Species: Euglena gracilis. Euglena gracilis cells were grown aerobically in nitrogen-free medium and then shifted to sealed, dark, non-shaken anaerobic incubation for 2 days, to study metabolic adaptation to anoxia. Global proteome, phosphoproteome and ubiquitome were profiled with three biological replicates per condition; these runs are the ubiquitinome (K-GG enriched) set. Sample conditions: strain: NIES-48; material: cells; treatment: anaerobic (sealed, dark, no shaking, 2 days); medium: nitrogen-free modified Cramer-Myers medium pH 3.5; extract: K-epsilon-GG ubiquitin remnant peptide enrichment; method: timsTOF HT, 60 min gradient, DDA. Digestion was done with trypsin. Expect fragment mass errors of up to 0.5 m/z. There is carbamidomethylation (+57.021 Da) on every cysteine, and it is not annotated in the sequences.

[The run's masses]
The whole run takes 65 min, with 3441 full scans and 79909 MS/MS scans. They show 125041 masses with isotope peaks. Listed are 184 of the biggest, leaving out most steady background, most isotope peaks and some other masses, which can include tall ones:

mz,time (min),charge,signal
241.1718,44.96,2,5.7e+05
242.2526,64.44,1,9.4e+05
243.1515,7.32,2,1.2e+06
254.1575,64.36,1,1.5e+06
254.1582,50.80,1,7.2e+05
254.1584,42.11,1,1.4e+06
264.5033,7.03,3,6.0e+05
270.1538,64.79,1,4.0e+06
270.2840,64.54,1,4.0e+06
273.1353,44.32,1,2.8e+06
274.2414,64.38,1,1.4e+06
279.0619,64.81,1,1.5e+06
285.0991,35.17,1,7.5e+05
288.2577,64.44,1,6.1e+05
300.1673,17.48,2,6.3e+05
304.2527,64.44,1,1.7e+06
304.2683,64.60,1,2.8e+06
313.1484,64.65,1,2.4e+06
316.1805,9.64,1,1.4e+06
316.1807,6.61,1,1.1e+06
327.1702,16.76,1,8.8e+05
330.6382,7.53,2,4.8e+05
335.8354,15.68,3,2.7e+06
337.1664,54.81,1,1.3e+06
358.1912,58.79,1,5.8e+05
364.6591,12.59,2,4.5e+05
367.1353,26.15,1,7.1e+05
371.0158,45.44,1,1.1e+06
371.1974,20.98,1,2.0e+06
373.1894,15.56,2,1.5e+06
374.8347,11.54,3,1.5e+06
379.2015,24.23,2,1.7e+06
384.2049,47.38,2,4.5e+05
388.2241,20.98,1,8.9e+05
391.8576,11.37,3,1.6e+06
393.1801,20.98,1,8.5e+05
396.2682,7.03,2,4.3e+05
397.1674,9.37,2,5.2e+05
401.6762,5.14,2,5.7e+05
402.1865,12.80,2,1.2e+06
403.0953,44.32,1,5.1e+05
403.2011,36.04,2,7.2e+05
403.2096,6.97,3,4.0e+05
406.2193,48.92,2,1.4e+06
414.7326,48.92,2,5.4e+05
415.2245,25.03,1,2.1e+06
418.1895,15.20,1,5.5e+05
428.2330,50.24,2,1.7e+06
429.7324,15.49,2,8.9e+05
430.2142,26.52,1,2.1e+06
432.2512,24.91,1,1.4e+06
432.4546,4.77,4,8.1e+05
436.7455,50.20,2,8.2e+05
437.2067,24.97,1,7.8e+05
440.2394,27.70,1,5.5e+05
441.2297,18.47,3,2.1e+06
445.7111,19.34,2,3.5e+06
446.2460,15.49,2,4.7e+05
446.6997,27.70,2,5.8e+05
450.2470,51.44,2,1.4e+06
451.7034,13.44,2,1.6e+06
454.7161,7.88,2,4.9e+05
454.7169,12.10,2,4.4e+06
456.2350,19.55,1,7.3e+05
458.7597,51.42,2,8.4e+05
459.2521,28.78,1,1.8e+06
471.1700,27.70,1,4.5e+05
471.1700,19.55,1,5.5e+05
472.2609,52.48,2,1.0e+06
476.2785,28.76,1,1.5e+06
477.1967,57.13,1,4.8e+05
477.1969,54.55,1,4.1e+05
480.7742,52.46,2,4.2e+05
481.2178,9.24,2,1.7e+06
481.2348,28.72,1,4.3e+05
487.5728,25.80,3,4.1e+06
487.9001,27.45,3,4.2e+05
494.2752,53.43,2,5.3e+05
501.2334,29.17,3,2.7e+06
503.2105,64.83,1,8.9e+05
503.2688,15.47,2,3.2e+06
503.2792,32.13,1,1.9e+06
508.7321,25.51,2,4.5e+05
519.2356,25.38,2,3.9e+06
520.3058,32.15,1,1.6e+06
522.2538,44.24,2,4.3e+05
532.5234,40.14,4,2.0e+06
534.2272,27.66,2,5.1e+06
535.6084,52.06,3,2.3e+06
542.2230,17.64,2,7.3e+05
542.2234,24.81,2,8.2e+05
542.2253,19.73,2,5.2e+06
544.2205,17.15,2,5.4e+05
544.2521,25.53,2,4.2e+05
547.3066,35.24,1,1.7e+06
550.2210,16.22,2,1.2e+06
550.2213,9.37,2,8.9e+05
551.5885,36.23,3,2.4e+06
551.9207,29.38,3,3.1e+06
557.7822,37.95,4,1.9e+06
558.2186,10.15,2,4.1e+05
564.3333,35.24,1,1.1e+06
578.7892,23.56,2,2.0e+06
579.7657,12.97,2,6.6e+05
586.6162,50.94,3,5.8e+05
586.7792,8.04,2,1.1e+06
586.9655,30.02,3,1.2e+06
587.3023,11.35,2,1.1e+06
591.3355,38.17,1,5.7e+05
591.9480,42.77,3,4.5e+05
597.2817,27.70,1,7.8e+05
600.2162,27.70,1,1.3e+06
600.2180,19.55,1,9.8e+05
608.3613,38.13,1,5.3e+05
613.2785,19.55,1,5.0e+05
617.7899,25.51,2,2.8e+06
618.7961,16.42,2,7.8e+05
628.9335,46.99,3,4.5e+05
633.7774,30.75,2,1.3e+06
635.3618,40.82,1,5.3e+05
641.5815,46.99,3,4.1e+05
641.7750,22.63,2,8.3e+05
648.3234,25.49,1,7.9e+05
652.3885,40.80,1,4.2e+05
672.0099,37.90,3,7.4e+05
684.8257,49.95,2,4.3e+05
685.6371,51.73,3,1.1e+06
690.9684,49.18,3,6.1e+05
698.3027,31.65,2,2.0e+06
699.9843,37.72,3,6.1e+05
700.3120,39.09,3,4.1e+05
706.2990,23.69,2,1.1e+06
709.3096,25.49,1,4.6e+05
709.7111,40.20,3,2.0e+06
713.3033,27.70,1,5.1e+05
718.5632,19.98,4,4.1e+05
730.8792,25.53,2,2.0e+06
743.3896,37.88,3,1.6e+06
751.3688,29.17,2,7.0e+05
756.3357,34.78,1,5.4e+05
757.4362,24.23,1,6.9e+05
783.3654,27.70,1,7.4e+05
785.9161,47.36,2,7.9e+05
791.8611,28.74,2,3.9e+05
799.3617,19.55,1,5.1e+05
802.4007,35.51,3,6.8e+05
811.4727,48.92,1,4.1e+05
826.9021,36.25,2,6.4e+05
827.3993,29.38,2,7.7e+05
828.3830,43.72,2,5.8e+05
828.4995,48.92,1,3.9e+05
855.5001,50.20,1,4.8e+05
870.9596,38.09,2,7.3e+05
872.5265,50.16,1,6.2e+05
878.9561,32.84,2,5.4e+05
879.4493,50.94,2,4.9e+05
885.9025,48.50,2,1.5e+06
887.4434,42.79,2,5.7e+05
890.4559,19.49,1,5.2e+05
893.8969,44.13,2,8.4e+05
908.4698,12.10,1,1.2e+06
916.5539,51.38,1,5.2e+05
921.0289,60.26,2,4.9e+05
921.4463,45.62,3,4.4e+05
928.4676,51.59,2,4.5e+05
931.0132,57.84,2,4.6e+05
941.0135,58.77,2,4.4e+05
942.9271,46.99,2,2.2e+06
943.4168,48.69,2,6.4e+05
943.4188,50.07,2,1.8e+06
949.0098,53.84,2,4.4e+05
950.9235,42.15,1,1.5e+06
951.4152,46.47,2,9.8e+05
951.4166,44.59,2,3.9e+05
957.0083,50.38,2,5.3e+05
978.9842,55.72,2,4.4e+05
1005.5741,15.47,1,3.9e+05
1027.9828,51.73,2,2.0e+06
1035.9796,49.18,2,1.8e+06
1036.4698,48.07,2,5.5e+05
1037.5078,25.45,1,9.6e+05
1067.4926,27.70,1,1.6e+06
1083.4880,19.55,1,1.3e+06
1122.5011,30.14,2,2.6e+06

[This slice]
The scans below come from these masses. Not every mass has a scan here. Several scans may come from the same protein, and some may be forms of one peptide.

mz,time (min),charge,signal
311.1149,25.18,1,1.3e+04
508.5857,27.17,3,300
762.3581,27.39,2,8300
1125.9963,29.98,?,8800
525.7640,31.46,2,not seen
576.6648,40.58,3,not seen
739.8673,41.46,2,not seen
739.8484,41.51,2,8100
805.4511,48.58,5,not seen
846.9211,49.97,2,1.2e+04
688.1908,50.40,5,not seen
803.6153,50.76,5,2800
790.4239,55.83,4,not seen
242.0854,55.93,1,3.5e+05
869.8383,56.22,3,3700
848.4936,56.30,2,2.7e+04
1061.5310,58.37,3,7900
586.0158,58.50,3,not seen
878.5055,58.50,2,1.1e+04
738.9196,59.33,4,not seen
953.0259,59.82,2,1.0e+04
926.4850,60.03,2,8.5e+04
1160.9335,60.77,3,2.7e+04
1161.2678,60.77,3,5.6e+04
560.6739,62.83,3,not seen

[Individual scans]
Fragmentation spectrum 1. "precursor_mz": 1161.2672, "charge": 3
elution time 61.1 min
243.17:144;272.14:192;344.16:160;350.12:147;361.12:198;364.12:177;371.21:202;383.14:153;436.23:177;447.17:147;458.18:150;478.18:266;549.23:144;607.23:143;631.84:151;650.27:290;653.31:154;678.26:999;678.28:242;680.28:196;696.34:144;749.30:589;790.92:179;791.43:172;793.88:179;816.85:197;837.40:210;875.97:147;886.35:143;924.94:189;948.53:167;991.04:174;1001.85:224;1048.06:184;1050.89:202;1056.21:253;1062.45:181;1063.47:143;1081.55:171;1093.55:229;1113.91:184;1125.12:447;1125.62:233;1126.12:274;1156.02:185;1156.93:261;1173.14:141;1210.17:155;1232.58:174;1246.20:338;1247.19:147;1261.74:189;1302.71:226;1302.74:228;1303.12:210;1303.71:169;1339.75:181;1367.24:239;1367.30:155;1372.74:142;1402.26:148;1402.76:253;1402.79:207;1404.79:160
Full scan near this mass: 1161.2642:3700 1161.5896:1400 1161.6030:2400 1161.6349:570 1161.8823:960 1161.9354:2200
Likeliest peptide: GAWYEAAQNAGIGVNEVAVFTAAYGVVEVARGLK at M+1
Posterior probability: 0.45
Also possible: GAWYEAAQNAGIGVN(deam)EVAVFTAAYGVVEVARGLK (prob. 0.20); GAWYEAAQ(deam)NAGIGVNEVAVFTAAYGVVEVARGLK (prob. 0.10); GAWYEAAQN(deam)AGIGVNEVAVFTAAYGVVEVARGLK (prob. 0.05)
Fragment annotation (best match):
| m/z | ion |
|---|---|
| 436.23 | y8 2+ |
| 1261.74 | y12 |
| 790.92 | y15 2+ |
| 875.97 | y17 2+ |
| 1125.12 | y22 2+ |
| 1210.17 | y24 2+ |
| 1302.74 | y26 2+ |
| 1402.26 | y28 2+ |
| 478.18 | b4 |
| 607.23 | b5 |
| 678.26 | b6 |
| 749.30 | b7 |
| 1062.45 | b10 |
| 1232.58 | b12 |
| 243.17 | y2-NH3 |
| 1063.47 | b10 isotope |

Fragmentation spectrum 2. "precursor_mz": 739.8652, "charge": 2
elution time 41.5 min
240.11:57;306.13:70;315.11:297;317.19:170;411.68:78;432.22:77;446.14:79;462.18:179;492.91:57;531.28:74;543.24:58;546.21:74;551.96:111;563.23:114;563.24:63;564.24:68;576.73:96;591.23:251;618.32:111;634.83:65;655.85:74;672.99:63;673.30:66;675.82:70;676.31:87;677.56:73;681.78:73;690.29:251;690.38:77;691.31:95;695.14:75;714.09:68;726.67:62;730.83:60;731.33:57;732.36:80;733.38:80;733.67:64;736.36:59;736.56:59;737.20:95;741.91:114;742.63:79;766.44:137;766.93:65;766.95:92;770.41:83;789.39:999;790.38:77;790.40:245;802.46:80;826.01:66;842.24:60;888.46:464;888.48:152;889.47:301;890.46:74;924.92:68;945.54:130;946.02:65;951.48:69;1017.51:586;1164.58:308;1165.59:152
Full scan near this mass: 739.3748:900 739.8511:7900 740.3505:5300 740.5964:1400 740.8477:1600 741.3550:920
Likeliest peptide: GAWFEVGNSVDGIK
Posterior probability: 0.99
Fragment annotation:
| m/z | ion |
|---|---|
| 317.19 | y3 |
| 432.22 | y4 |
| 531.28 | y5 |
| 618.32 | y6 |
| 732.36 | y7 |
| 789.39 | y8 |
| 888.46 | y9 |
| 1017.51 | y10 |
| 1164.58 | y11 |
| 676.31 | y12 2+ |
| 315.11 | b3 |
| 462.18 | b4 |
| 591.23 | b5 |
| 690.29 | b6 |
| 673.30 | b6-NH3 |
| 563.23 | a5 |
| 730.83 | p-H2O 2+ |
| 790.38 | y8 isotope |
| 1165.59 | y11 isotope |

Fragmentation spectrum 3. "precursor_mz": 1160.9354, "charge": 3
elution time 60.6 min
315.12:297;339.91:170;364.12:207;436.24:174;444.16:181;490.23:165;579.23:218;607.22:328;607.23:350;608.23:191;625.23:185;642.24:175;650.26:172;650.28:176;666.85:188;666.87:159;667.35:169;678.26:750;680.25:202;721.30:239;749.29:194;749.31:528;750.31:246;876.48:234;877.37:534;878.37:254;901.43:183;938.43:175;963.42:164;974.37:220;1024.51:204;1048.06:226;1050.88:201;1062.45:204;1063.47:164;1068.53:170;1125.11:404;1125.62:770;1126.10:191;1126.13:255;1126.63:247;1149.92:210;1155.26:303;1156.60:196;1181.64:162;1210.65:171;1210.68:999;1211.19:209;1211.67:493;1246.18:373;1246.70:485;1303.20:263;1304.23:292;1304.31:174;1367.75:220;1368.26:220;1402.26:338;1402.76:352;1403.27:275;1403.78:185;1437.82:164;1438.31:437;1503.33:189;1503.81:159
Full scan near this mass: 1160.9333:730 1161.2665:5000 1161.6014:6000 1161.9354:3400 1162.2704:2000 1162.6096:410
Likeliest peptide: GAWYEAAQNAGIGVNEVAVFTAAYGVVEVARGLK
Posterior probability: 0.90
Fragment annotation:
| m/z | ion |
|---|---|
| 436.24 | y8 2+ |
| 666.85 | y13 2+ |
| 876.48 | y17 2+ |
| 1125.62 | y22 2+ |
| 1181.64 | y23 2+ |
| 1210.65 | y24 2+ |
| 1246.18 | y25 2+ |
| 1303.20 | y26 2+ |
| 1402.26 | y28 2+ |
| 1437.82 | y29 2+ |
| 315.12 | b3 |
| 607.23 | b5 |
| 678.26 | b6 |
| 749.31 | b7 |
| 877.37 | b8 |
| 1062.45 | b10 |
| 901.43 | b18 2+ |
| 1024.51 | b20 2+ |
| 974.37 | b9-NH3 |
| 579.23 | a5 |
| 650.28 | a6 |
| 721.30 | a7 |
| 963.42 | a9 |
| 1155.26 | p-H2O 3+ |
| 750.31 | b7 isotope |
| 878.37 | b8 isotope |
| 1063.47 | b10 isotope |

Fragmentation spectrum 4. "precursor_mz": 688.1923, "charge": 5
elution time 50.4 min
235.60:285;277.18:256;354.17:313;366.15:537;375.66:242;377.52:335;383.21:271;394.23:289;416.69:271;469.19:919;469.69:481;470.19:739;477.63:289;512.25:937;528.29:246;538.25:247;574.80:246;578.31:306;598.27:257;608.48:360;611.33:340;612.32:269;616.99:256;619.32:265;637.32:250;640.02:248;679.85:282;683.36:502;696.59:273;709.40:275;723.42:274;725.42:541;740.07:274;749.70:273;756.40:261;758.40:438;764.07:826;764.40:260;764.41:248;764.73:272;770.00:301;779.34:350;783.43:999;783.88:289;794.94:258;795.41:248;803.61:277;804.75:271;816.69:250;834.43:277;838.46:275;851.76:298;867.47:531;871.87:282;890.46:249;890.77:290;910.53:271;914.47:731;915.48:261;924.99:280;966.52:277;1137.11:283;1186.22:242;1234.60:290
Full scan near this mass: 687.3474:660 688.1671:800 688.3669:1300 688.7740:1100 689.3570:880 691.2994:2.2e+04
Likeliest peptide: NGRLALTGMLGLEVQRHVTGVSPLVNLVEHVK
Posterior probability: 0.90
Fragment annotation:
| m/z | ion |
|---|---|
| 383.21 | y3 |
| 611.33 | y5 |
| 838.46 | y7 |
| 469.19 | y8 2+ |
| 1234.60 | y11 |
| 783.43 | b8 |
| 914.47 | b9 |
| 683.36 | b19 3+ |
| 764.07 | b22 3+ |
| 834.43 | b24 3+ |
| 867.47 | b25 3+ |
| 366.15 | y3-NH3 |
| 709.40 | b7-NH3 |
| 512.25 | y4 or b5 |
| 915.48 | b9 isotope |

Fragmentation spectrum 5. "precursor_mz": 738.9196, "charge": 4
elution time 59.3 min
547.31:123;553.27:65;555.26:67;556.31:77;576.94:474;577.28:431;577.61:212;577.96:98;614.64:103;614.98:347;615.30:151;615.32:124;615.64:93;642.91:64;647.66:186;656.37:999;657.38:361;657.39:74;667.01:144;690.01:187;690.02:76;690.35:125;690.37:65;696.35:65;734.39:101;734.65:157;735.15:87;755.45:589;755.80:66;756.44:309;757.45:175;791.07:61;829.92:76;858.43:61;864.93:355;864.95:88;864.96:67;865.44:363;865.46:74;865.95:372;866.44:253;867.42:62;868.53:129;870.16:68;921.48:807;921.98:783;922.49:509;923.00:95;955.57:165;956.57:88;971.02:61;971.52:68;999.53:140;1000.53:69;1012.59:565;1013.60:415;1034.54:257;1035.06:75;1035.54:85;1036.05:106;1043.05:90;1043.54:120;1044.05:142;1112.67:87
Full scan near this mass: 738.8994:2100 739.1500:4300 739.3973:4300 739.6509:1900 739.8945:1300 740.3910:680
Likeliest peptide: MRVSEVFHARLSMLAIVGSIVPELLGK
Posterior probability: 0.90
Fragment annotation:
| m/z | ion |
|---|---|
| 656.37 | y6 |
| 755.45 | y7 |
| 868.53 | y8 |
| 955.57 | y9 |
| 1012.59 | y10 |
| 556.31 | y11 2+ |
| 865.44 | b15 2+ |
| 577.28 | b15 3+ |
| 921.48 | b16 2+ |
| 614.98 | b16 3+ |
| 971.02 | b17 2+ |
| 999.53 | b18 2+ |
| 667.01 | b18 3+ |
| 1043.05 | b19 2+ |
| 734.65 | p-H2O 4+ |
| 657.38 | y6 isotope |
| 956.57 | y9 isotope |
| 1013.60 | y10 isotope |

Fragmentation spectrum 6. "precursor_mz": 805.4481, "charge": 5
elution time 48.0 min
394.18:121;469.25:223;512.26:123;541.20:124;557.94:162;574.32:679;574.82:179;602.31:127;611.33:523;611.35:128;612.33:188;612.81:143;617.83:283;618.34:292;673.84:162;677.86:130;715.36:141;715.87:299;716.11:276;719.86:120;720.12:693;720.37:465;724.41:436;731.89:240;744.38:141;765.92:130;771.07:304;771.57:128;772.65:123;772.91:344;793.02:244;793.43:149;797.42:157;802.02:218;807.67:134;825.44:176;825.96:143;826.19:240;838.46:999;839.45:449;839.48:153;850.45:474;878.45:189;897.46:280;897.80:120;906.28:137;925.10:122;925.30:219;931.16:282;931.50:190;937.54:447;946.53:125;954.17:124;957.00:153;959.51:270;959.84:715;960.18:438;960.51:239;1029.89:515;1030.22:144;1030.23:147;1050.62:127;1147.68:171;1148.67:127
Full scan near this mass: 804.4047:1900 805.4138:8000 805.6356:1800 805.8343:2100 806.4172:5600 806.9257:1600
Relative to scan 4, the neutral mass is about 586.28 Da heavier. The peaks in common include that scan's y5 and y7. Shifted by that mass, divided by the ion's charge: scan 4's b22 3+ to 959.84 (b27 3+ here), b24 3+ to 1029.89 (b29 3+ here).
Likeliest peptide: EAEIKNGRLALTGM(ox)LGLEVQRHVTGVSPLVNLVEHVK
Posterior probability: 0.90
Fragment annotation:
| m/z | ion |
|---|---|
| 512.26 | y4 |
| 611.33 | y5 |
| 724.41 | y6 |
| 838.46 | y7 |
| 937.54 | y8 |
| 1050.62 | y9 |
| 1147.68 | y10 |
| 574.32 | y10 2+ |
| 807.67 | b15 2+ |
| 957.00 | b18 2+ |
| 959.84 | b27 3+ |
| 1029.89 | b29 3+ |
| 802.02 | p-H2O 5+ |
| 839.45 | y7 isotope |

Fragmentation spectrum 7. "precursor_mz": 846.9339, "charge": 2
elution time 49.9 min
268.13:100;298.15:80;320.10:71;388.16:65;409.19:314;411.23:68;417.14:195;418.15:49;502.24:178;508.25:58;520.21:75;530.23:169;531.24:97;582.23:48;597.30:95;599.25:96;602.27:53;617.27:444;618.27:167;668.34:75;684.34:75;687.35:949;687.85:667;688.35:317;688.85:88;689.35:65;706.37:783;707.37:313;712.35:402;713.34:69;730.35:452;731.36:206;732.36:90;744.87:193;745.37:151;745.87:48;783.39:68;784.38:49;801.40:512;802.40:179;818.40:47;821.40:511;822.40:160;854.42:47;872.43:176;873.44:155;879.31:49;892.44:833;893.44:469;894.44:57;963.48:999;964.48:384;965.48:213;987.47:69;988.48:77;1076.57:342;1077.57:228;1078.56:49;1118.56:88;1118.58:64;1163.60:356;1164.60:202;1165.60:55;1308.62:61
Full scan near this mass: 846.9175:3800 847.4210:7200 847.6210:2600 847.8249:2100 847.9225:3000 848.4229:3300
Likeliest peptide: GFDPLSLAADPTVYAR
Posterior probability: 0.99
Fragment annotation:
| m/z | ion |
|---|---|
| 409.19 | y3 |
| 508.25 | y4 |
| 706.37 | y6 |
| 821.40 | y7 |
| 892.44 | y8 |
| 963.48 | y9 |
| 1076.57 | y10 |
| 1163.60 | y11 |
| 582.23 | y11 2+ |
| 687.35 | y13 2+ |
| 744.87 | y14 2+ |
| 818.40 | y15 2+ |
| 320.10 | b3 |
| 417.14 | b4 |
| 530.23 | b5 |
| 617.27 | b6 |
| 730.35 | b7 |
| 801.40 | b8 |
| 872.43 | b9 |
| 987.47 | b10 |
| 599.25 | b6-H2O |
| 712.35 | b7-H2O |
| 783.39 | b8-H2O |
| 854.42 | b9-H2O |
| 502.24 | a5 |
| 418.15 | b4 isotope |
| 618.27 | b6 isotope |
| 707.37 | y6 isotope |
| 731.36 | b7 isotope |
| 802.40 | b8 isotope |
| 822.40 | y7 isotope |
| 893.44 | y8 isotope |
| 964.48 | y9 isotope |
| 1077.57 | y10 isotope |
| 1164.60 | y11 isotope |

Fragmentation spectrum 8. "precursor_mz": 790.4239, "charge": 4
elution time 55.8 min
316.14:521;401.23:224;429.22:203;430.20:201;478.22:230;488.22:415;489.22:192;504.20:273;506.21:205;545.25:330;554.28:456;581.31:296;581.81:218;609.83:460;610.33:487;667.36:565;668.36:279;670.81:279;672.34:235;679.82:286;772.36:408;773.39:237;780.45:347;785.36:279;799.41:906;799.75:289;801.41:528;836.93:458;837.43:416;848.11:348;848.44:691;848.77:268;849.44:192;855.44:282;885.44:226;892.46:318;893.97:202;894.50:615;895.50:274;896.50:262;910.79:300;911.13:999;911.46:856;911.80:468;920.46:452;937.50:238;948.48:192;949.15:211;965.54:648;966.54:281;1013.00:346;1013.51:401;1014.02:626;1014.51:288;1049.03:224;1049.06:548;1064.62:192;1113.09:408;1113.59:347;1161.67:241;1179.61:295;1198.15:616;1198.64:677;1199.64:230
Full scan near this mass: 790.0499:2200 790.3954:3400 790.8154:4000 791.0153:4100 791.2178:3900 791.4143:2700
Likeliest peptide: LAMIGMFGLEVQNHVTAQGPVANLIEHLR
Posterior probability: 0.99
Fragment annotation:
| m/z | ion |
|---|---|
| 554.28 | y4 |
| 667.36 | y5 |
| 780.45 | y6 |
| 894.50 | y7 |
| 965.54 | y8 |
| 1064.62 | y9 |
| 1161.67 | y10 |
| 581.31 | y10 2+ |
| 609.83 | y11 2+ |
| 1049.06 | y19 2+ |
| 1113.09 | y20 2+ |
| 1198.64 | y22 2+ |
| 799.41 | y22 3+ |
| 848.44 | y23 3+ |
| 911.13 | y25 3+ |
| 316.14 | b3 |
| 429.22 | b4 |
| 401.23 | a4 |
| 948.48 | y8-NH3 or y26 3+ |
| 668.36 | y5 isotope |
| 895.50 | y7 isotope |
| 966.54 | y8 isotope |

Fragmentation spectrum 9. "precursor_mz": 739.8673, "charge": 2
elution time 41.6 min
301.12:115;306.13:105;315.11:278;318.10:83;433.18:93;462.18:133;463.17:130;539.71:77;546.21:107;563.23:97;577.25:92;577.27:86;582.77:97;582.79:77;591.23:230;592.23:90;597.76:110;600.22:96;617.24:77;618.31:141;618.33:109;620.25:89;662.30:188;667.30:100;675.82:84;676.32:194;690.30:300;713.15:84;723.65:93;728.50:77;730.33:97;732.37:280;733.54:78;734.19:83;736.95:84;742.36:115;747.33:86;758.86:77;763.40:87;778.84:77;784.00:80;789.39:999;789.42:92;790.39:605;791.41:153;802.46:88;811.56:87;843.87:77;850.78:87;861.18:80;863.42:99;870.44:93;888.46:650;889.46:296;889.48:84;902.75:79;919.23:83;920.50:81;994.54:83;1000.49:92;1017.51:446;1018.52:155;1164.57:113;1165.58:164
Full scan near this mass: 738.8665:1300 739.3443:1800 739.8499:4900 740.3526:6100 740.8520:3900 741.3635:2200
Same precursor as scan 2 and at about the same time. Recurring here: that scan's b6, y6, y7, y8, y9, y10, y11 and y12 2+.
Likeliest peptide: GAWFEVGNSVDGIK
Posterior probability: 0.99
Fragment annotation:
| m/z | ion |
|---|---|
| 618.31 | y6 |
| 732.37 | y7 |
| 789.39 | y8 |
| 888.46 | y9 |
| 1017.51 | y10 |
| 1164.57 | y11 |
| 582.77 | y11 2+ |
| 675.82 | y12 2+ |
| 315.11 | b3 |
| 462.18 | b4 |
| 591.23 | b5 |
| 690.30 | b6 |
| 747.33 | b7 |
| 870.44 | y9-H2O |
| 1000.49 | y10-NH3 |
| 563.23 | a5 |
| 662.30 | a6 |
| 592.23 | b5 isotope |
| 733.54 | y7 isotope |
| 889.46 | y9 isotope |
| 1018.52 | y10 isotope |

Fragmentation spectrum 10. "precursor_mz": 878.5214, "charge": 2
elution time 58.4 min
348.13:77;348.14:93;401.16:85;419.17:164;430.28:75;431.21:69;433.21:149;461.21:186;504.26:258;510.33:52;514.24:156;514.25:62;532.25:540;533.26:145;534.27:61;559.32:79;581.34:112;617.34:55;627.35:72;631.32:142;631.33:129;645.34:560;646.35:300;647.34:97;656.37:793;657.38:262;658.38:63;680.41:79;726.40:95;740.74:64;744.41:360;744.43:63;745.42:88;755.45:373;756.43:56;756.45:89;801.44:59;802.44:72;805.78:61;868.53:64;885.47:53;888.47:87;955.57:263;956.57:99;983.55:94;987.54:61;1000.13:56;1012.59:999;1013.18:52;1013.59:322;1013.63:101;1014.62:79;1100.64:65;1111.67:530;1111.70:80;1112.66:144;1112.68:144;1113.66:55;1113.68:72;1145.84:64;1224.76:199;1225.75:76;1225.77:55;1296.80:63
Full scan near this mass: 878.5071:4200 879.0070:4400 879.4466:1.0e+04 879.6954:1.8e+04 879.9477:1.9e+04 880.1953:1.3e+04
Against scan 5, the neutral mass is about 1196.62 Da lighter. The peaks in common include that scan's y6, y7, y8, y9 and y10.
Likeliest peptide: LSM(ox)LAIVGSIVPELLGK
Posterior probability: 0.99
Fragment annotation:
| m/z | ion |
|---|---|
| 430.28 | y4 |
| 559.32 | y5 |
| 656.37 | y6 |
| 755.45 | y7 |
| 868.53 | y8 |
| 955.57 | y9 |
| 1012.59 | y10 |
| 1111.67 | y11 |
| 1224.76 | y12 |
| 348.14 | b3 |
| 461.21 | b4 |
| 532.25 | b5 |
| 645.34 | b6 |
| 744.41 | b7 |
| 801.44 | b8 |
| 888.47 | b9 |
| 1100.64 | b11 |
| 514.24 | b5-H2O |
| 627.35 | b6-H2O |
| 726.40 | b7-H2O |
| 983.55 | b10-H2O |
| 433.21 | a4 |
| 504.26 | a5 |
| 617.34 | a6 |
| 533.26 | b5 isotope |
| 646.35 | b6 isotope |
| 657.38 | y6 isotope |
| 756.43 | y7 isotope |
| 956.57 | y9 isotope |
| 1225.75 | y12 isotope |

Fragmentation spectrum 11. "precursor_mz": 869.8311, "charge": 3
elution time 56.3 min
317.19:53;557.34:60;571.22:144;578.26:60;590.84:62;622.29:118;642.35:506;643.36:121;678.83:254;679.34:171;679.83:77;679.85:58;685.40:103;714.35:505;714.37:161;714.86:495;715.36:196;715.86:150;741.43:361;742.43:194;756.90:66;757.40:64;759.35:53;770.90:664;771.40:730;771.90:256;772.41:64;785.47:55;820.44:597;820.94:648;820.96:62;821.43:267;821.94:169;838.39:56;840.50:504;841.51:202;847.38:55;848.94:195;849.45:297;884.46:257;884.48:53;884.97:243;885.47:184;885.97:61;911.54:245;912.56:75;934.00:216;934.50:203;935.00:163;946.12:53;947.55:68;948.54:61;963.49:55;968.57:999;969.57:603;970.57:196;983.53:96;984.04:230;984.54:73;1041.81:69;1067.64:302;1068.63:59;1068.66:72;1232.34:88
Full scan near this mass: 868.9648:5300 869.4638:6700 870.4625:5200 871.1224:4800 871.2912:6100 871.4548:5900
Likeliest peptide: VSEVYHGRLAMLAIVGAVVPDILGK
Posterior probability: 0.99
Fragment annotation:
| m/z | ion |
|---|---|
| 317.19 | y3 |
| 642.35 | y6 |
| 741.43 | y7 |
| 840.50 | y8 |
| 911.54 | y9 |
| 968.57 | y10 |
| 1067.64 | y11 |
| 590.84 | y12 2+ |
| 947.55 | y19 2+ |
| 578.26 | b5 |
| 622.29 | b11 2+ |
| 678.83 | b12 2+ |
| 714.35 | b13 2+ |
| 771.40 | b14 2+ |
| 820.94 | b15 2+ |
| 849.45 | b16 2+ |
| 884.46 | b17 2+ |
| 934.00 | b18 2+ |
| 984.04 | b19 2+ |
| 643.36 | y6 isotope |
| 742.43 | y7 isotope |
| 841.51 | y8 isotope |
| 912.56 | y9 isotope |
| 969.57 | y10 isotope |
| 1068.63 | y11 isotope |

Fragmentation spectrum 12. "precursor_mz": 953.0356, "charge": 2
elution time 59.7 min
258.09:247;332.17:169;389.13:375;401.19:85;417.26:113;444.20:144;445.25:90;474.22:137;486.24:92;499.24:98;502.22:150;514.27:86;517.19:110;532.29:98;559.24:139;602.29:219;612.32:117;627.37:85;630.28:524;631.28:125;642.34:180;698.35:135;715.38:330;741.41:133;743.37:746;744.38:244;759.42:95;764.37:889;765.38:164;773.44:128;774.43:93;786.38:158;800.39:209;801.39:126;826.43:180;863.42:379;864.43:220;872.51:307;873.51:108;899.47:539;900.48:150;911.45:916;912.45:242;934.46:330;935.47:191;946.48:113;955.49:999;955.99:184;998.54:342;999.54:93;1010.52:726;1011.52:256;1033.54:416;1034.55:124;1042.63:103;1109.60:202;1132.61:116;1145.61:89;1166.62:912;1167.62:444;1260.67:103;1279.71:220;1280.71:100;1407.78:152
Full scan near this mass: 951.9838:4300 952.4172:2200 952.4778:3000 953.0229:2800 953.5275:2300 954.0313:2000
Likeliest peptide: FALISLQVVAPLEYWR
Posterior probability: 0.90
Fragment annotation:
| m/z | ion |
|---|---|
| 863.42 | y6 |
| 934.46 | y7 |
| 1033.54 | y8 |
| 517.19 | y8 2+ |
| 1132.61 | y9 |
| 1260.67 | y10 |
| 332.17 | b3 |
| 532.29 | b5 |
| 773.44 | b7 |
| 872.51 | b8 |
| 1042.63 | b10 |
| 514.27 | b5-H2O |
| 627.37 | b6-H2O |
| 417.26 | a4 |
| 864.43 | y6 isotope |
| 873.51 | b8 isotope |
| 935.47 | y7 isotope |
| 1034.55 | y8 isotope |

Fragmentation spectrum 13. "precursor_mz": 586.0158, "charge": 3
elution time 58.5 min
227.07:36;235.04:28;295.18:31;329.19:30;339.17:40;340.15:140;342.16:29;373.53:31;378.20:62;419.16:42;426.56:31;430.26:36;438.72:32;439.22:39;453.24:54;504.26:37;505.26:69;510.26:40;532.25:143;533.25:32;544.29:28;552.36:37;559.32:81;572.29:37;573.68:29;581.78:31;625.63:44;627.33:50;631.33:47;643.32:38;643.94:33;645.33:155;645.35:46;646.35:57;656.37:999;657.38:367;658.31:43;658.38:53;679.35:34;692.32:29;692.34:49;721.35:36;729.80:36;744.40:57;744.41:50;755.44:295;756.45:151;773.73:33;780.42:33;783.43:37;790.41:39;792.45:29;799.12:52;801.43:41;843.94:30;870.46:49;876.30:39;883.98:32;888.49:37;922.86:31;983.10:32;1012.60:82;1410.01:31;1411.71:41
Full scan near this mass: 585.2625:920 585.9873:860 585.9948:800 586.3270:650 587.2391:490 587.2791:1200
The same neutral mass as scan 10, in a different charge state and at about the same time. Recurring here: that scan's b7, b8, b9, y4, y5, y6, y7 and y10.
Likeliest peptide: LSM(ox)LAIVGSIVPELLGK
Posterior probability: 0.99
Fragment annotation:
| m/z | ion |
|---|---|
| 430.26 | y4 |
| 559.32 | y5 |
| 656.37 | y6 |
| 755.44 | y7 |
| 378.20 | y7 2+ |
| 1012.60 | y10 |
| 532.25 | b5 |
| 645.33 | b6 |
| 744.40 | b7 |
| 801.43 | b8 |
| 888.49 | b9 |
| 627.33 | b6-H2O |
| 783.43 | b8-H2O |
| 870.46 | b9-H2O |
| 504.26 | a5 |
| 533.25 | b5 isotope |
| 657.38 | y6 isotope |
| 756.45 | y7 isotope |

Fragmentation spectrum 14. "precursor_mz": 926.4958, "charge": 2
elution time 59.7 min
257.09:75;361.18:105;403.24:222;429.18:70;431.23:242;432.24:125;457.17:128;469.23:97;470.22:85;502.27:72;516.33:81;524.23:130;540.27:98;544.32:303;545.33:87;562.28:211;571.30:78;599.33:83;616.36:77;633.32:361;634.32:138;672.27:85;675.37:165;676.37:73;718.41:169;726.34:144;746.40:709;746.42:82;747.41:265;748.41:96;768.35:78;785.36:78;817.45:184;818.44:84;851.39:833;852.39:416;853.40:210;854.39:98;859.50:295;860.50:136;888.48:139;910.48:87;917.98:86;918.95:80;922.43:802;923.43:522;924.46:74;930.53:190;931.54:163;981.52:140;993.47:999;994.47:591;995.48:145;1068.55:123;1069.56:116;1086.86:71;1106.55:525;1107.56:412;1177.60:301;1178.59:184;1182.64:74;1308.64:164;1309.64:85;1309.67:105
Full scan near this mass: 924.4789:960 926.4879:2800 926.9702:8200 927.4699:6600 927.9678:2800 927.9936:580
Likeliest peptide: LGFILMAIAAPTEYWR
Posterior probability: 0.99
Fragment annotation:
| m/z | ion |
|---|---|
| 361.18 | y2 |
| 524.23 | y3 |
| 851.39 | y6 |
| 922.43 | y7 |
| 993.47 | y8 |
| 1106.55 | y9 |
| 1177.60 | y10 |
| 1308.64 | y11 |
| 768.35 | y13 2+ |
| 431.23 | b4 |
| 544.32 | b5 |
| 675.37 | b6 |
| 746.40 | b7 |
| 859.50 | b8 |
| 930.53 | b9 |
| 1182.64 | b12-NH3 |
| 403.24 | a4 |
| 516.33 | a5 |
| 718.41 | a7 |
| 545.33 | b5 isotope |
| 676.37 | b6 isotope |
| 852.39 | y6 isotope |
| 860.50 | b8 isotope |
| 923.43 | y7 isotope |
| 994.47 | y8 isotope |
| 1107.56 | y9 isotope |
| 1178.59 | y10 isotope |
| 1309.64 | y11 isotope |

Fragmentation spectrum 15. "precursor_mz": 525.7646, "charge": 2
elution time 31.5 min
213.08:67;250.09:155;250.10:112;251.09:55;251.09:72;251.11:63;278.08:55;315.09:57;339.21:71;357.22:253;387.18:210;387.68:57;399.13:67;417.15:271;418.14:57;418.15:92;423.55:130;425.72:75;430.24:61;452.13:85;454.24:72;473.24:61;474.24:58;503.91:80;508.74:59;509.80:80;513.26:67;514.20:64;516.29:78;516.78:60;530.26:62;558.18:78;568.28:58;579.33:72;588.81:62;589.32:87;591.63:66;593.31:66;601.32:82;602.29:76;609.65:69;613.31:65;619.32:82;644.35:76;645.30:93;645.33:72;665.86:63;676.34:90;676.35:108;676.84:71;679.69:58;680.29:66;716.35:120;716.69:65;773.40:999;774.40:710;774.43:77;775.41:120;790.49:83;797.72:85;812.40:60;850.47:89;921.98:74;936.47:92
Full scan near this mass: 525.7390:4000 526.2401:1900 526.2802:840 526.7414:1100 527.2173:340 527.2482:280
Likeliest peptide: NYPGFDPLK
Posterior probability: 0.95
Fragment annotation:
| m/z | ion |
|---|---|
| 357.22 | y3 |
| 619.32 | y5 |
| 676.35 | y6 |
| 773.40 | y7 |
| 387.18 | y7 2+ |
| 936.47 | y8 |
| 278.08 | b2 |
| 579.33 | b5 |
| 454.24 | y4-H2O |
| 601.32 | y5-H2O |
| 250.09 | a2 |
| 516.78 | p-H2O 2+ |

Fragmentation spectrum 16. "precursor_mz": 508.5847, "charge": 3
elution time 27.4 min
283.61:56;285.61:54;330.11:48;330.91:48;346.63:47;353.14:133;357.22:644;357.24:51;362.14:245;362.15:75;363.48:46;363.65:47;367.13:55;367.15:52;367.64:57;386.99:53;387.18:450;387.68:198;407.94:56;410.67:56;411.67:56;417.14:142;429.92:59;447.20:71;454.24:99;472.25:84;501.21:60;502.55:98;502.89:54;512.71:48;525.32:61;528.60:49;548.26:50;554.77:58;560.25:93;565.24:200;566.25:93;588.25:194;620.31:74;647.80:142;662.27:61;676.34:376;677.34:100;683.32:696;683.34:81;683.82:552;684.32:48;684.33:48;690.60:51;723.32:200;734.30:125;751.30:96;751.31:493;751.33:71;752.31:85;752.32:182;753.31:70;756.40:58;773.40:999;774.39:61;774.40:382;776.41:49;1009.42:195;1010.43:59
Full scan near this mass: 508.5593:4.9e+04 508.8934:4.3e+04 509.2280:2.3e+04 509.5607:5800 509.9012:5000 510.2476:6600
Likeliest peptide: GTADRSYPGFDPLK
Posterior probability: 0.99
Fragment annotation:
| m/z | ion |
|---|---|
| 357.22 | y3 |
| 472.25 | y4 |
| 676.34 | y6 |
| 773.40 | y7 |
| 387.18 | y7 2+ |
| 647.80 | y11 2+ |
| 683.32 | y12 2+ |
| 501.21 | b5 |
| 588.25 | b6 |
| 751.31 | b7 |
| 454.24 | y4-H2O |
| 756.40 | y7-NH3 |
| 560.25 | a6 |
| 734.30 | y13 2+ or b7-NH3 |
| 502.55 | p-H2O 3+ |
| 677.34 | y6 isotope |
| 774.39 | y7 isotope |

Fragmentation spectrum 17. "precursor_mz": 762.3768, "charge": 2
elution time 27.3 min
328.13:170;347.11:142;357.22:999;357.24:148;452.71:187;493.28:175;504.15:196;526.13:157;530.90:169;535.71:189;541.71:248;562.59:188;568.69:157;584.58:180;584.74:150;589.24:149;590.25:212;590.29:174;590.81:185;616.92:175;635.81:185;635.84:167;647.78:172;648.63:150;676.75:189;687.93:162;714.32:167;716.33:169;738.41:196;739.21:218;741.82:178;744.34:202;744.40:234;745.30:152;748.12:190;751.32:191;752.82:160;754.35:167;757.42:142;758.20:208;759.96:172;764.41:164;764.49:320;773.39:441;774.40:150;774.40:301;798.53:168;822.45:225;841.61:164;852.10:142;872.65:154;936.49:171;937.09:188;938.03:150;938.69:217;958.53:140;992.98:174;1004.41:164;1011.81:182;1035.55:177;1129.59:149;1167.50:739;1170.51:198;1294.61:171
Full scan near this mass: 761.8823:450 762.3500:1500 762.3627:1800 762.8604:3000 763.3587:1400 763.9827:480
Same neutral mass as scan 16, in a different charge state and at about the same time. Shared peaks include scan 16's b7, y3, y7 and y11 2+.
Likeliest peptide: GTADRSYPGFDPLK
Posterior probability: 0.99
Fragment annotation:
| m/z | ion |
|---|---|
| 357.22 | y3 |
| 773.39 | y7 |
| 936.49 | y8 |
| 590.29 | y10 2+ |
| 1294.61 | y11 |
| 647.78 | y11 2+ |
| 751.32 | b7 |
| 1167.50 | b11 |
| 774.40 | y7 isotope |

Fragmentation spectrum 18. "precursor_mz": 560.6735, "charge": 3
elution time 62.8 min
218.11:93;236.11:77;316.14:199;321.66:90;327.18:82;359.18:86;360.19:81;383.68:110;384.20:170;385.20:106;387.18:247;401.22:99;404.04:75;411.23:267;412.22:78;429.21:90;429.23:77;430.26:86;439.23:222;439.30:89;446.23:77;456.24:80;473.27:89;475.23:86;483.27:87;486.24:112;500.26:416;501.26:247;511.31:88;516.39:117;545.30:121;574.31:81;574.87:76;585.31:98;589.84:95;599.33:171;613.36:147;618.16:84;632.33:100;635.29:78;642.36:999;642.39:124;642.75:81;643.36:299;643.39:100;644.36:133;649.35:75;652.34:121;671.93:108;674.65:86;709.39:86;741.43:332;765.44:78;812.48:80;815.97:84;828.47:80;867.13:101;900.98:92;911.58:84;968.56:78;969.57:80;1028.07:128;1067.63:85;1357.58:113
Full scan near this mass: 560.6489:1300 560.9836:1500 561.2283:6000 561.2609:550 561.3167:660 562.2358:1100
Against scan 11, the neutral mass is about 927.47 Da lighter. The peaks in common include that scan's y6, y7, y9, y10 and y11.
Likeliest peptide: LAMLAIVGAVVPDILGK
Posterior probability: 0.99
Fragment annotation:
| m/z | ion |
|---|---|
| 430.26 | y4 |
| 545.30 | y5 |
| 642.36 | y6 |
| 321.66 | y6 2+ |
| 741.43 | y7 |
| 911.58 | y9 |
| 456.24 | y9 2+ |
| 968.56 | y10 |
| 1067.63 | y11 |
| 316.14 | b3 |
| 429.21 | b4 |
| 500.26 | b5 |
| 613.36 | b6 |
| 411.23 | b4-H2O |
| 401.22 | a4 |
| 585.31 | a6 |

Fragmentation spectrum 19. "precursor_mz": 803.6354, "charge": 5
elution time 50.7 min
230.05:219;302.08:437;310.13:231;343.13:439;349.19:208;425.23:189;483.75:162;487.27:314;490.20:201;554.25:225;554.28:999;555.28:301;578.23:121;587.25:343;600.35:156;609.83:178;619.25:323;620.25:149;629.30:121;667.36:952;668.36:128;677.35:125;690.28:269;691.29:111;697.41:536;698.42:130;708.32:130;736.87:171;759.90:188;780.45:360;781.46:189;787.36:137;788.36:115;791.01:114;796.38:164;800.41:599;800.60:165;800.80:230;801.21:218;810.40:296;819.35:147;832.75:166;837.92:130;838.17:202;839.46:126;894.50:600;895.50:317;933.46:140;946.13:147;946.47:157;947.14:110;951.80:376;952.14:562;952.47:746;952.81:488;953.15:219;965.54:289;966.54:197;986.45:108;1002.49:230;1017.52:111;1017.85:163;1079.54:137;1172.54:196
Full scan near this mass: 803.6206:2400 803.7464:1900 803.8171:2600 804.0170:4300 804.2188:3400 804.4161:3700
Compared with scan 8, the neutral mass is about 855.47 Da heavier. Recurring here: that scan's y4, y5, y6, y7, y8 and y11 2+.
Likeliest peptide: AAEIKNGRLAMIGM(ox)FGLEVQNHVTAQGPVANLIEHLR
Posterior probability: 0.65
Also possible: AAEIKNGRLAM(ox)IGMFGLEVQNHVTAQGPVANLIEHLR (prob. 0.25)
The doubt is over which residue is modified.
Fragment annotation (best match):
| m/z | ion |
|---|---|
| 425.23 | y3 |
| 554.28 | y4 |
| 667.36 | y5 |
| 780.45 | y6 |
| 894.50 | y7 |
| 965.54 | y8 |
| 609.83 | y11 2+ |
| 759.90 | y14 2+ |
| 343.13 | b7 2+ |
| 578.23 | b11 2+ |
| 736.87 | b14 2+ |
| 810.40 | b15 2+ |
| 952.14 | b27 3+ |
| 1017.52 | b29 3+ |
| 555.28 | y4 isotope |
| 668.36 | y5 isotope |
| 781.46 | y6 isotope |
| 895.50 | y7 isotope |
| 966.54 | y8 isotope |

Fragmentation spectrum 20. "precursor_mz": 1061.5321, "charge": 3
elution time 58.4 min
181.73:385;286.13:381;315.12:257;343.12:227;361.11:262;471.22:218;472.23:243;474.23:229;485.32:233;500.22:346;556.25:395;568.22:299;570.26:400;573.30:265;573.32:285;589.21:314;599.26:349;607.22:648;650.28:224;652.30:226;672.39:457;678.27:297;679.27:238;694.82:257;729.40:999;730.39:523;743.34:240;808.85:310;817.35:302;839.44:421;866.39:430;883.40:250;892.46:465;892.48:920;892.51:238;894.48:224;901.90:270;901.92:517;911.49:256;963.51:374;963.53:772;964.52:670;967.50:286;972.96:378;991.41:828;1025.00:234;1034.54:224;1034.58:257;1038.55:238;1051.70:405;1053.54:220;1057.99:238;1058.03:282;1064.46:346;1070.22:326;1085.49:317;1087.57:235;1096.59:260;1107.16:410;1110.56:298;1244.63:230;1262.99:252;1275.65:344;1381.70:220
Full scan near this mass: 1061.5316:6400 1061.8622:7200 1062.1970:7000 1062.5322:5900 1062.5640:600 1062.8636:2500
Compared with scan 3, this peptide measures about 298.21 Da lighter. Shared peaks include scan 3's b3, b5, b6 and b18 2+. Moved by the same mass, divided by the ion's charge: that scan's y25 2+ to 1096.59 (y22 2+ here).
Likeliest peptide: GAWYEAAQNAGIGVNEVAVFTAAYGVVEVAR
Posterior probability: 0.90
Fragment annotation:
| m/z | ion |
|---|---|
| 474.23 | y4 |
| 573.32 | y5 |
| 672.39 | y6 |
| 729.40 | y7 |
| 892.48 | y8 |
| 963.53 | y9 |
| 1034.58 | y10 |
| 568.22 | y11 2+ |
| 1381.70 | y13 |
| 1096.59 | y22 2+ |
| 315.12 | b3 |
| 607.22 | b5 |
| 678.27 | b6 |
| 991.41 | b9 |
| 694.82 | b14 2+ |
| 866.39 | b17 2+ |
| 901.92 | b18 2+ |
| 1110.56 | b22 2+ |
| 1087.57 | y22-H2O 2+ |
| 589.21 | b5-H2O |
| 650.28 | a6 |
| 743.34 | b15-H2O 2+ or b15-NH3 2+ |
| 967.50 | y19-NH3 2+ or y19-H2O 2+ |
| 1244.63 | y25-NH3 2+ or y25-H2O 2+ |
| 730.39 | y7 isotope |

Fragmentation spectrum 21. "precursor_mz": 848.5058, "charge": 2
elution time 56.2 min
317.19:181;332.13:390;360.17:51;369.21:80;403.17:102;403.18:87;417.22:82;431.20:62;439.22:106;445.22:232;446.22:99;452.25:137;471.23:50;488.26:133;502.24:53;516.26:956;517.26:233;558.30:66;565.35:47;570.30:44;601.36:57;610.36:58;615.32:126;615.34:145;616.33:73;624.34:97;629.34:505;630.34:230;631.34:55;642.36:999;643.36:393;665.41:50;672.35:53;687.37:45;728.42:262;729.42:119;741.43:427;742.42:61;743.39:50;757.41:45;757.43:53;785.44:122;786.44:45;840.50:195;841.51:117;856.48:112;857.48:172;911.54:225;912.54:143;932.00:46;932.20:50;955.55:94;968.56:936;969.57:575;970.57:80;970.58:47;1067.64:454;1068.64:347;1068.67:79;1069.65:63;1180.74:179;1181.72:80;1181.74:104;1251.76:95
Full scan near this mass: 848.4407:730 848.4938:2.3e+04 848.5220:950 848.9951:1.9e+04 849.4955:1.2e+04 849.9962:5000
Relative to scan 18, this peptide measures about 16.00 Da heavier. Shared peaks include that scan's y6, y7, y9, y10 and y11. Moved by the same mass: scan 18's b3 to 332.13, b4 to 445.22, b5 to 516.26, b6 to 629.34.
Likeliest peptide: LAM(ox)LAIVGAVVPDILGK
Posterior probability: 0.99
Fragment annotation:
| m/z | ion |
|---|---|
| 317.19 | y3 |
| 642.36 | y6 |
| 741.43 | y7 |
| 840.50 | y8 |
| 911.54 | y9 |
| 968.56 | y10 |
| 1067.64 | y11 |
| 1180.74 | y12 |
| 1251.76 | y13 |
| 332.13 | b3 |
| 445.22 | b4 |
| 516.26 | b5 |
| 629.34 | b6 |
| 728.42 | b7 |
| 785.44 | b8 |
| 856.48 | b9 |
| 955.55 | b10 |
| 624.34 | y6-H2O |
| 417.22 | a4 |
| 488.26 | a5 |
| 601.36 | a6 |
| 757.43 | a8 |
| 517.26 | b5 isotope |
| 630.34 | b6 isotope |
| 643.36 | y6 isotope |
| 729.42 | b7 isotope |
| 742.42 | y7 isotope |
| 786.44 | b8 isotope |
| 841.51 | y8 isotope |
| 912.54 | y9 isotope |
| 969.57 | y10 isotope |
| 1068.64 | y11 isotope |
| 1181.72 | y12 isotope |

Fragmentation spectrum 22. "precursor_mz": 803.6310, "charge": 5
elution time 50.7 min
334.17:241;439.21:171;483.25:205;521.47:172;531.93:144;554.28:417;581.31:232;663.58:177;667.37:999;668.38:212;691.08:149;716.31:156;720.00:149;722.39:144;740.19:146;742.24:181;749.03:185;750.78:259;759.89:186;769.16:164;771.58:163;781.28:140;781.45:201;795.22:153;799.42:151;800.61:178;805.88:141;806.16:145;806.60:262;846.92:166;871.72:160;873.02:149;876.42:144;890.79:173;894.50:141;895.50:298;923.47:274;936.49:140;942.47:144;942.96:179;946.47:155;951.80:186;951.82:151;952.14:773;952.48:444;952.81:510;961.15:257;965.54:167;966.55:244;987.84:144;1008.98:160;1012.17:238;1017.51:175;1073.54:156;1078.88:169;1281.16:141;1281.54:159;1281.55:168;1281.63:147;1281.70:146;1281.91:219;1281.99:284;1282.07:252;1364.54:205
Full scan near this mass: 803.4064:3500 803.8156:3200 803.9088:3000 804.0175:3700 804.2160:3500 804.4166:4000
Relative to scan 8, the neutral mass is about 855.45 Da heavier. Recurring here: scan 8's y4, y5, y7 and y8.
Likeliest peptide: AAEIKNGRLAMIGM(ox)FGLEVQNHVTAQGPVANLIEHLR
Posterior probability: 0.55
Also possible: AAEIKNGRLAM(ox)IGMFGLEVQNHVTAQGPVANLIEHLR (prob. 0.35)
The doubt is over which residue is modified.
Fragment annotation (best match):
| m/z | ion |
|---|---|
| 554.28 | y4 |
| 667.37 | y5 |
| 894.50 | y7 |
| 965.54 | y8 |
| 663.58 | b13 2+ |
| 895.50 | b17 2+ |
| 1073.54 | b20 2+ |
| 716.31 | b20 3+ |
| 952.14 | b27 3+ |
| 876.42 | y7-H2O |
| 936.49 | b9-NH3 |
| 668.38 | y5 isotope |

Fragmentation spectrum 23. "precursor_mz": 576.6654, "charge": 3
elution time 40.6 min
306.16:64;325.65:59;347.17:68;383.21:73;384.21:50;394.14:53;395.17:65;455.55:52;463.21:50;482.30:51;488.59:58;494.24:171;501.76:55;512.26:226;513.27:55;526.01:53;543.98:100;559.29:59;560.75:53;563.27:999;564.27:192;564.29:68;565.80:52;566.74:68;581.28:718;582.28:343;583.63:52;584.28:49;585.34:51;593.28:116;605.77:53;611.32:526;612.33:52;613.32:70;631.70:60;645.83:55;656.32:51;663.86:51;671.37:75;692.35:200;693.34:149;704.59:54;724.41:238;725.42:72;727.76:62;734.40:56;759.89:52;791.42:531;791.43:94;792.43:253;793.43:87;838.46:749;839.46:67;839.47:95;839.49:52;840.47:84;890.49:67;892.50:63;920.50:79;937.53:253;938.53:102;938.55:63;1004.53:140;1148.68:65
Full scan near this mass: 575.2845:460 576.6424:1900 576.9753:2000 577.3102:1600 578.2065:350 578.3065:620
Compared with scan 4, the neutral mass is about 1708.95 Da lighter. Recurring here: that scan's y3, y5 and y7.
Likeliest peptide: HVTGVSPLVNLVEHVK
Posterior probability: 0.99
Fragment annotation:
| m/z | ion |
|---|---|
| 383.21 | y3 |
| 512.26 | y4 |
| 611.32 | y5 |
| 306.16 | y5 2+ |
| 724.41 | y6 |
| 838.46 | y7 |
| 937.53 | y8 |
| 395.17 | b4 |
| 581.28 | b6 |
| 890.49 | b9 |
| 1004.53 | b10 |
| 559.29 | b11 2+ |
| 593.28 | y5-H2O |
| 920.50 | y8-NH3 |
| 563.27 | b6-H2O |
| 494.24 | b5 or y4-H2O |
| 791.42 | b8 or b15 2+ |
| 513.27 | y4 isotope |
| 564.27 | b6-H2O isotope |
| 582.28 | b6 isotope |
| 612.33 | y5 isotope |
| 725.42 | y6 isotope |
| 839.46 | y7 isotope |
| 938.53 | y8 isotope |

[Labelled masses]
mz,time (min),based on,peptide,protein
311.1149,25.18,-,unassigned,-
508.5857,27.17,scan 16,GTADRSYPGFDPLK,Lhca5
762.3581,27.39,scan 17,GTADRSYPGFDPLK,Lhca5
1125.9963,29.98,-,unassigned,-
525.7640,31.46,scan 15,NYPGFDPLK,Lhca5
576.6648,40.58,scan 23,HVTGVSPLVNLVEHVK,Lhca5
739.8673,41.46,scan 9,GAWFEVGNSVDGIK,Lhca5
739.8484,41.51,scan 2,GAWFEVGNSVDGIK,Lhca5
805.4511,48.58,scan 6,EAEIKNGRLALTGM(ox)LGLEVQRHVTGVSPLVNLVEHVK,Lhca5
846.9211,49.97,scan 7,GFDPLSLAADPTVYAR,Lhca5
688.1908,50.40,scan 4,NGRLALTGMLGLEVQRHVTGVSPLVNLVEHVK,Lhca5
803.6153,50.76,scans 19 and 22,AAEIKNGRLAMIGM(ox)FGLEVQNHVTAQGPVANLIEHLR (site uncertain),Lhca5
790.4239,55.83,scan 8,LAMIGMFGLEVQNHVTAQGPVANLIEHLR,Lhca5
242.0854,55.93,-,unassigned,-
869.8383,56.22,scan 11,VSEVYHGRLAMLAIVGAVVPDILGK,Lhca5
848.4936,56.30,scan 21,LAM(ox)LAIVGAVVPDILGK,Lhca5
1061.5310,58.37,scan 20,GAWYEAAQNAGIGVNEVAVFTAAYGVVEVAR,Lhca5
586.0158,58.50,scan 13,LSM(ox)LAIVGSIVPELLGK,Lhca5
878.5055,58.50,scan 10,LSM(ox)LAIVGSIVPELLGK,Lhca5
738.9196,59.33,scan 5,MRVSEVFHARLSMLAIVGSIVPELLGK,Lhca5
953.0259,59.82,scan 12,FALISLQVVAPLEYWR,Lhca5
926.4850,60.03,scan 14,LGFILMAIAAPTEYWR,Lhca5
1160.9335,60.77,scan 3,GAWYEAAQNAGIGVNEVAVFTAAYGVVEVARGLK,Lhca5
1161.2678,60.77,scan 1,GAWYEAAQNAGIGVNEVAVFTAAYGVVEVARGLK at M+1 (modification uncertain),Lhca5
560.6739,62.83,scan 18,LAMLAIVGAVVPDILGK,Lhca5

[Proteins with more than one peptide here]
- Scans 1, 2, 3, 4, 5, 6, 7, 8, 9, 10, 11, 12, 13, 14, 15, 16, 17, 18, 19, 20, 21, 22 and 23: 17 peptides of Chloroplast light-harvesting complex I protein (Lhca5, A8HPC6, Euglena gracilis). These scans cover residues 235-293, 301-309, 317-353, 402-474, 484-497, 642-657 and 689-725 of its 926 residues.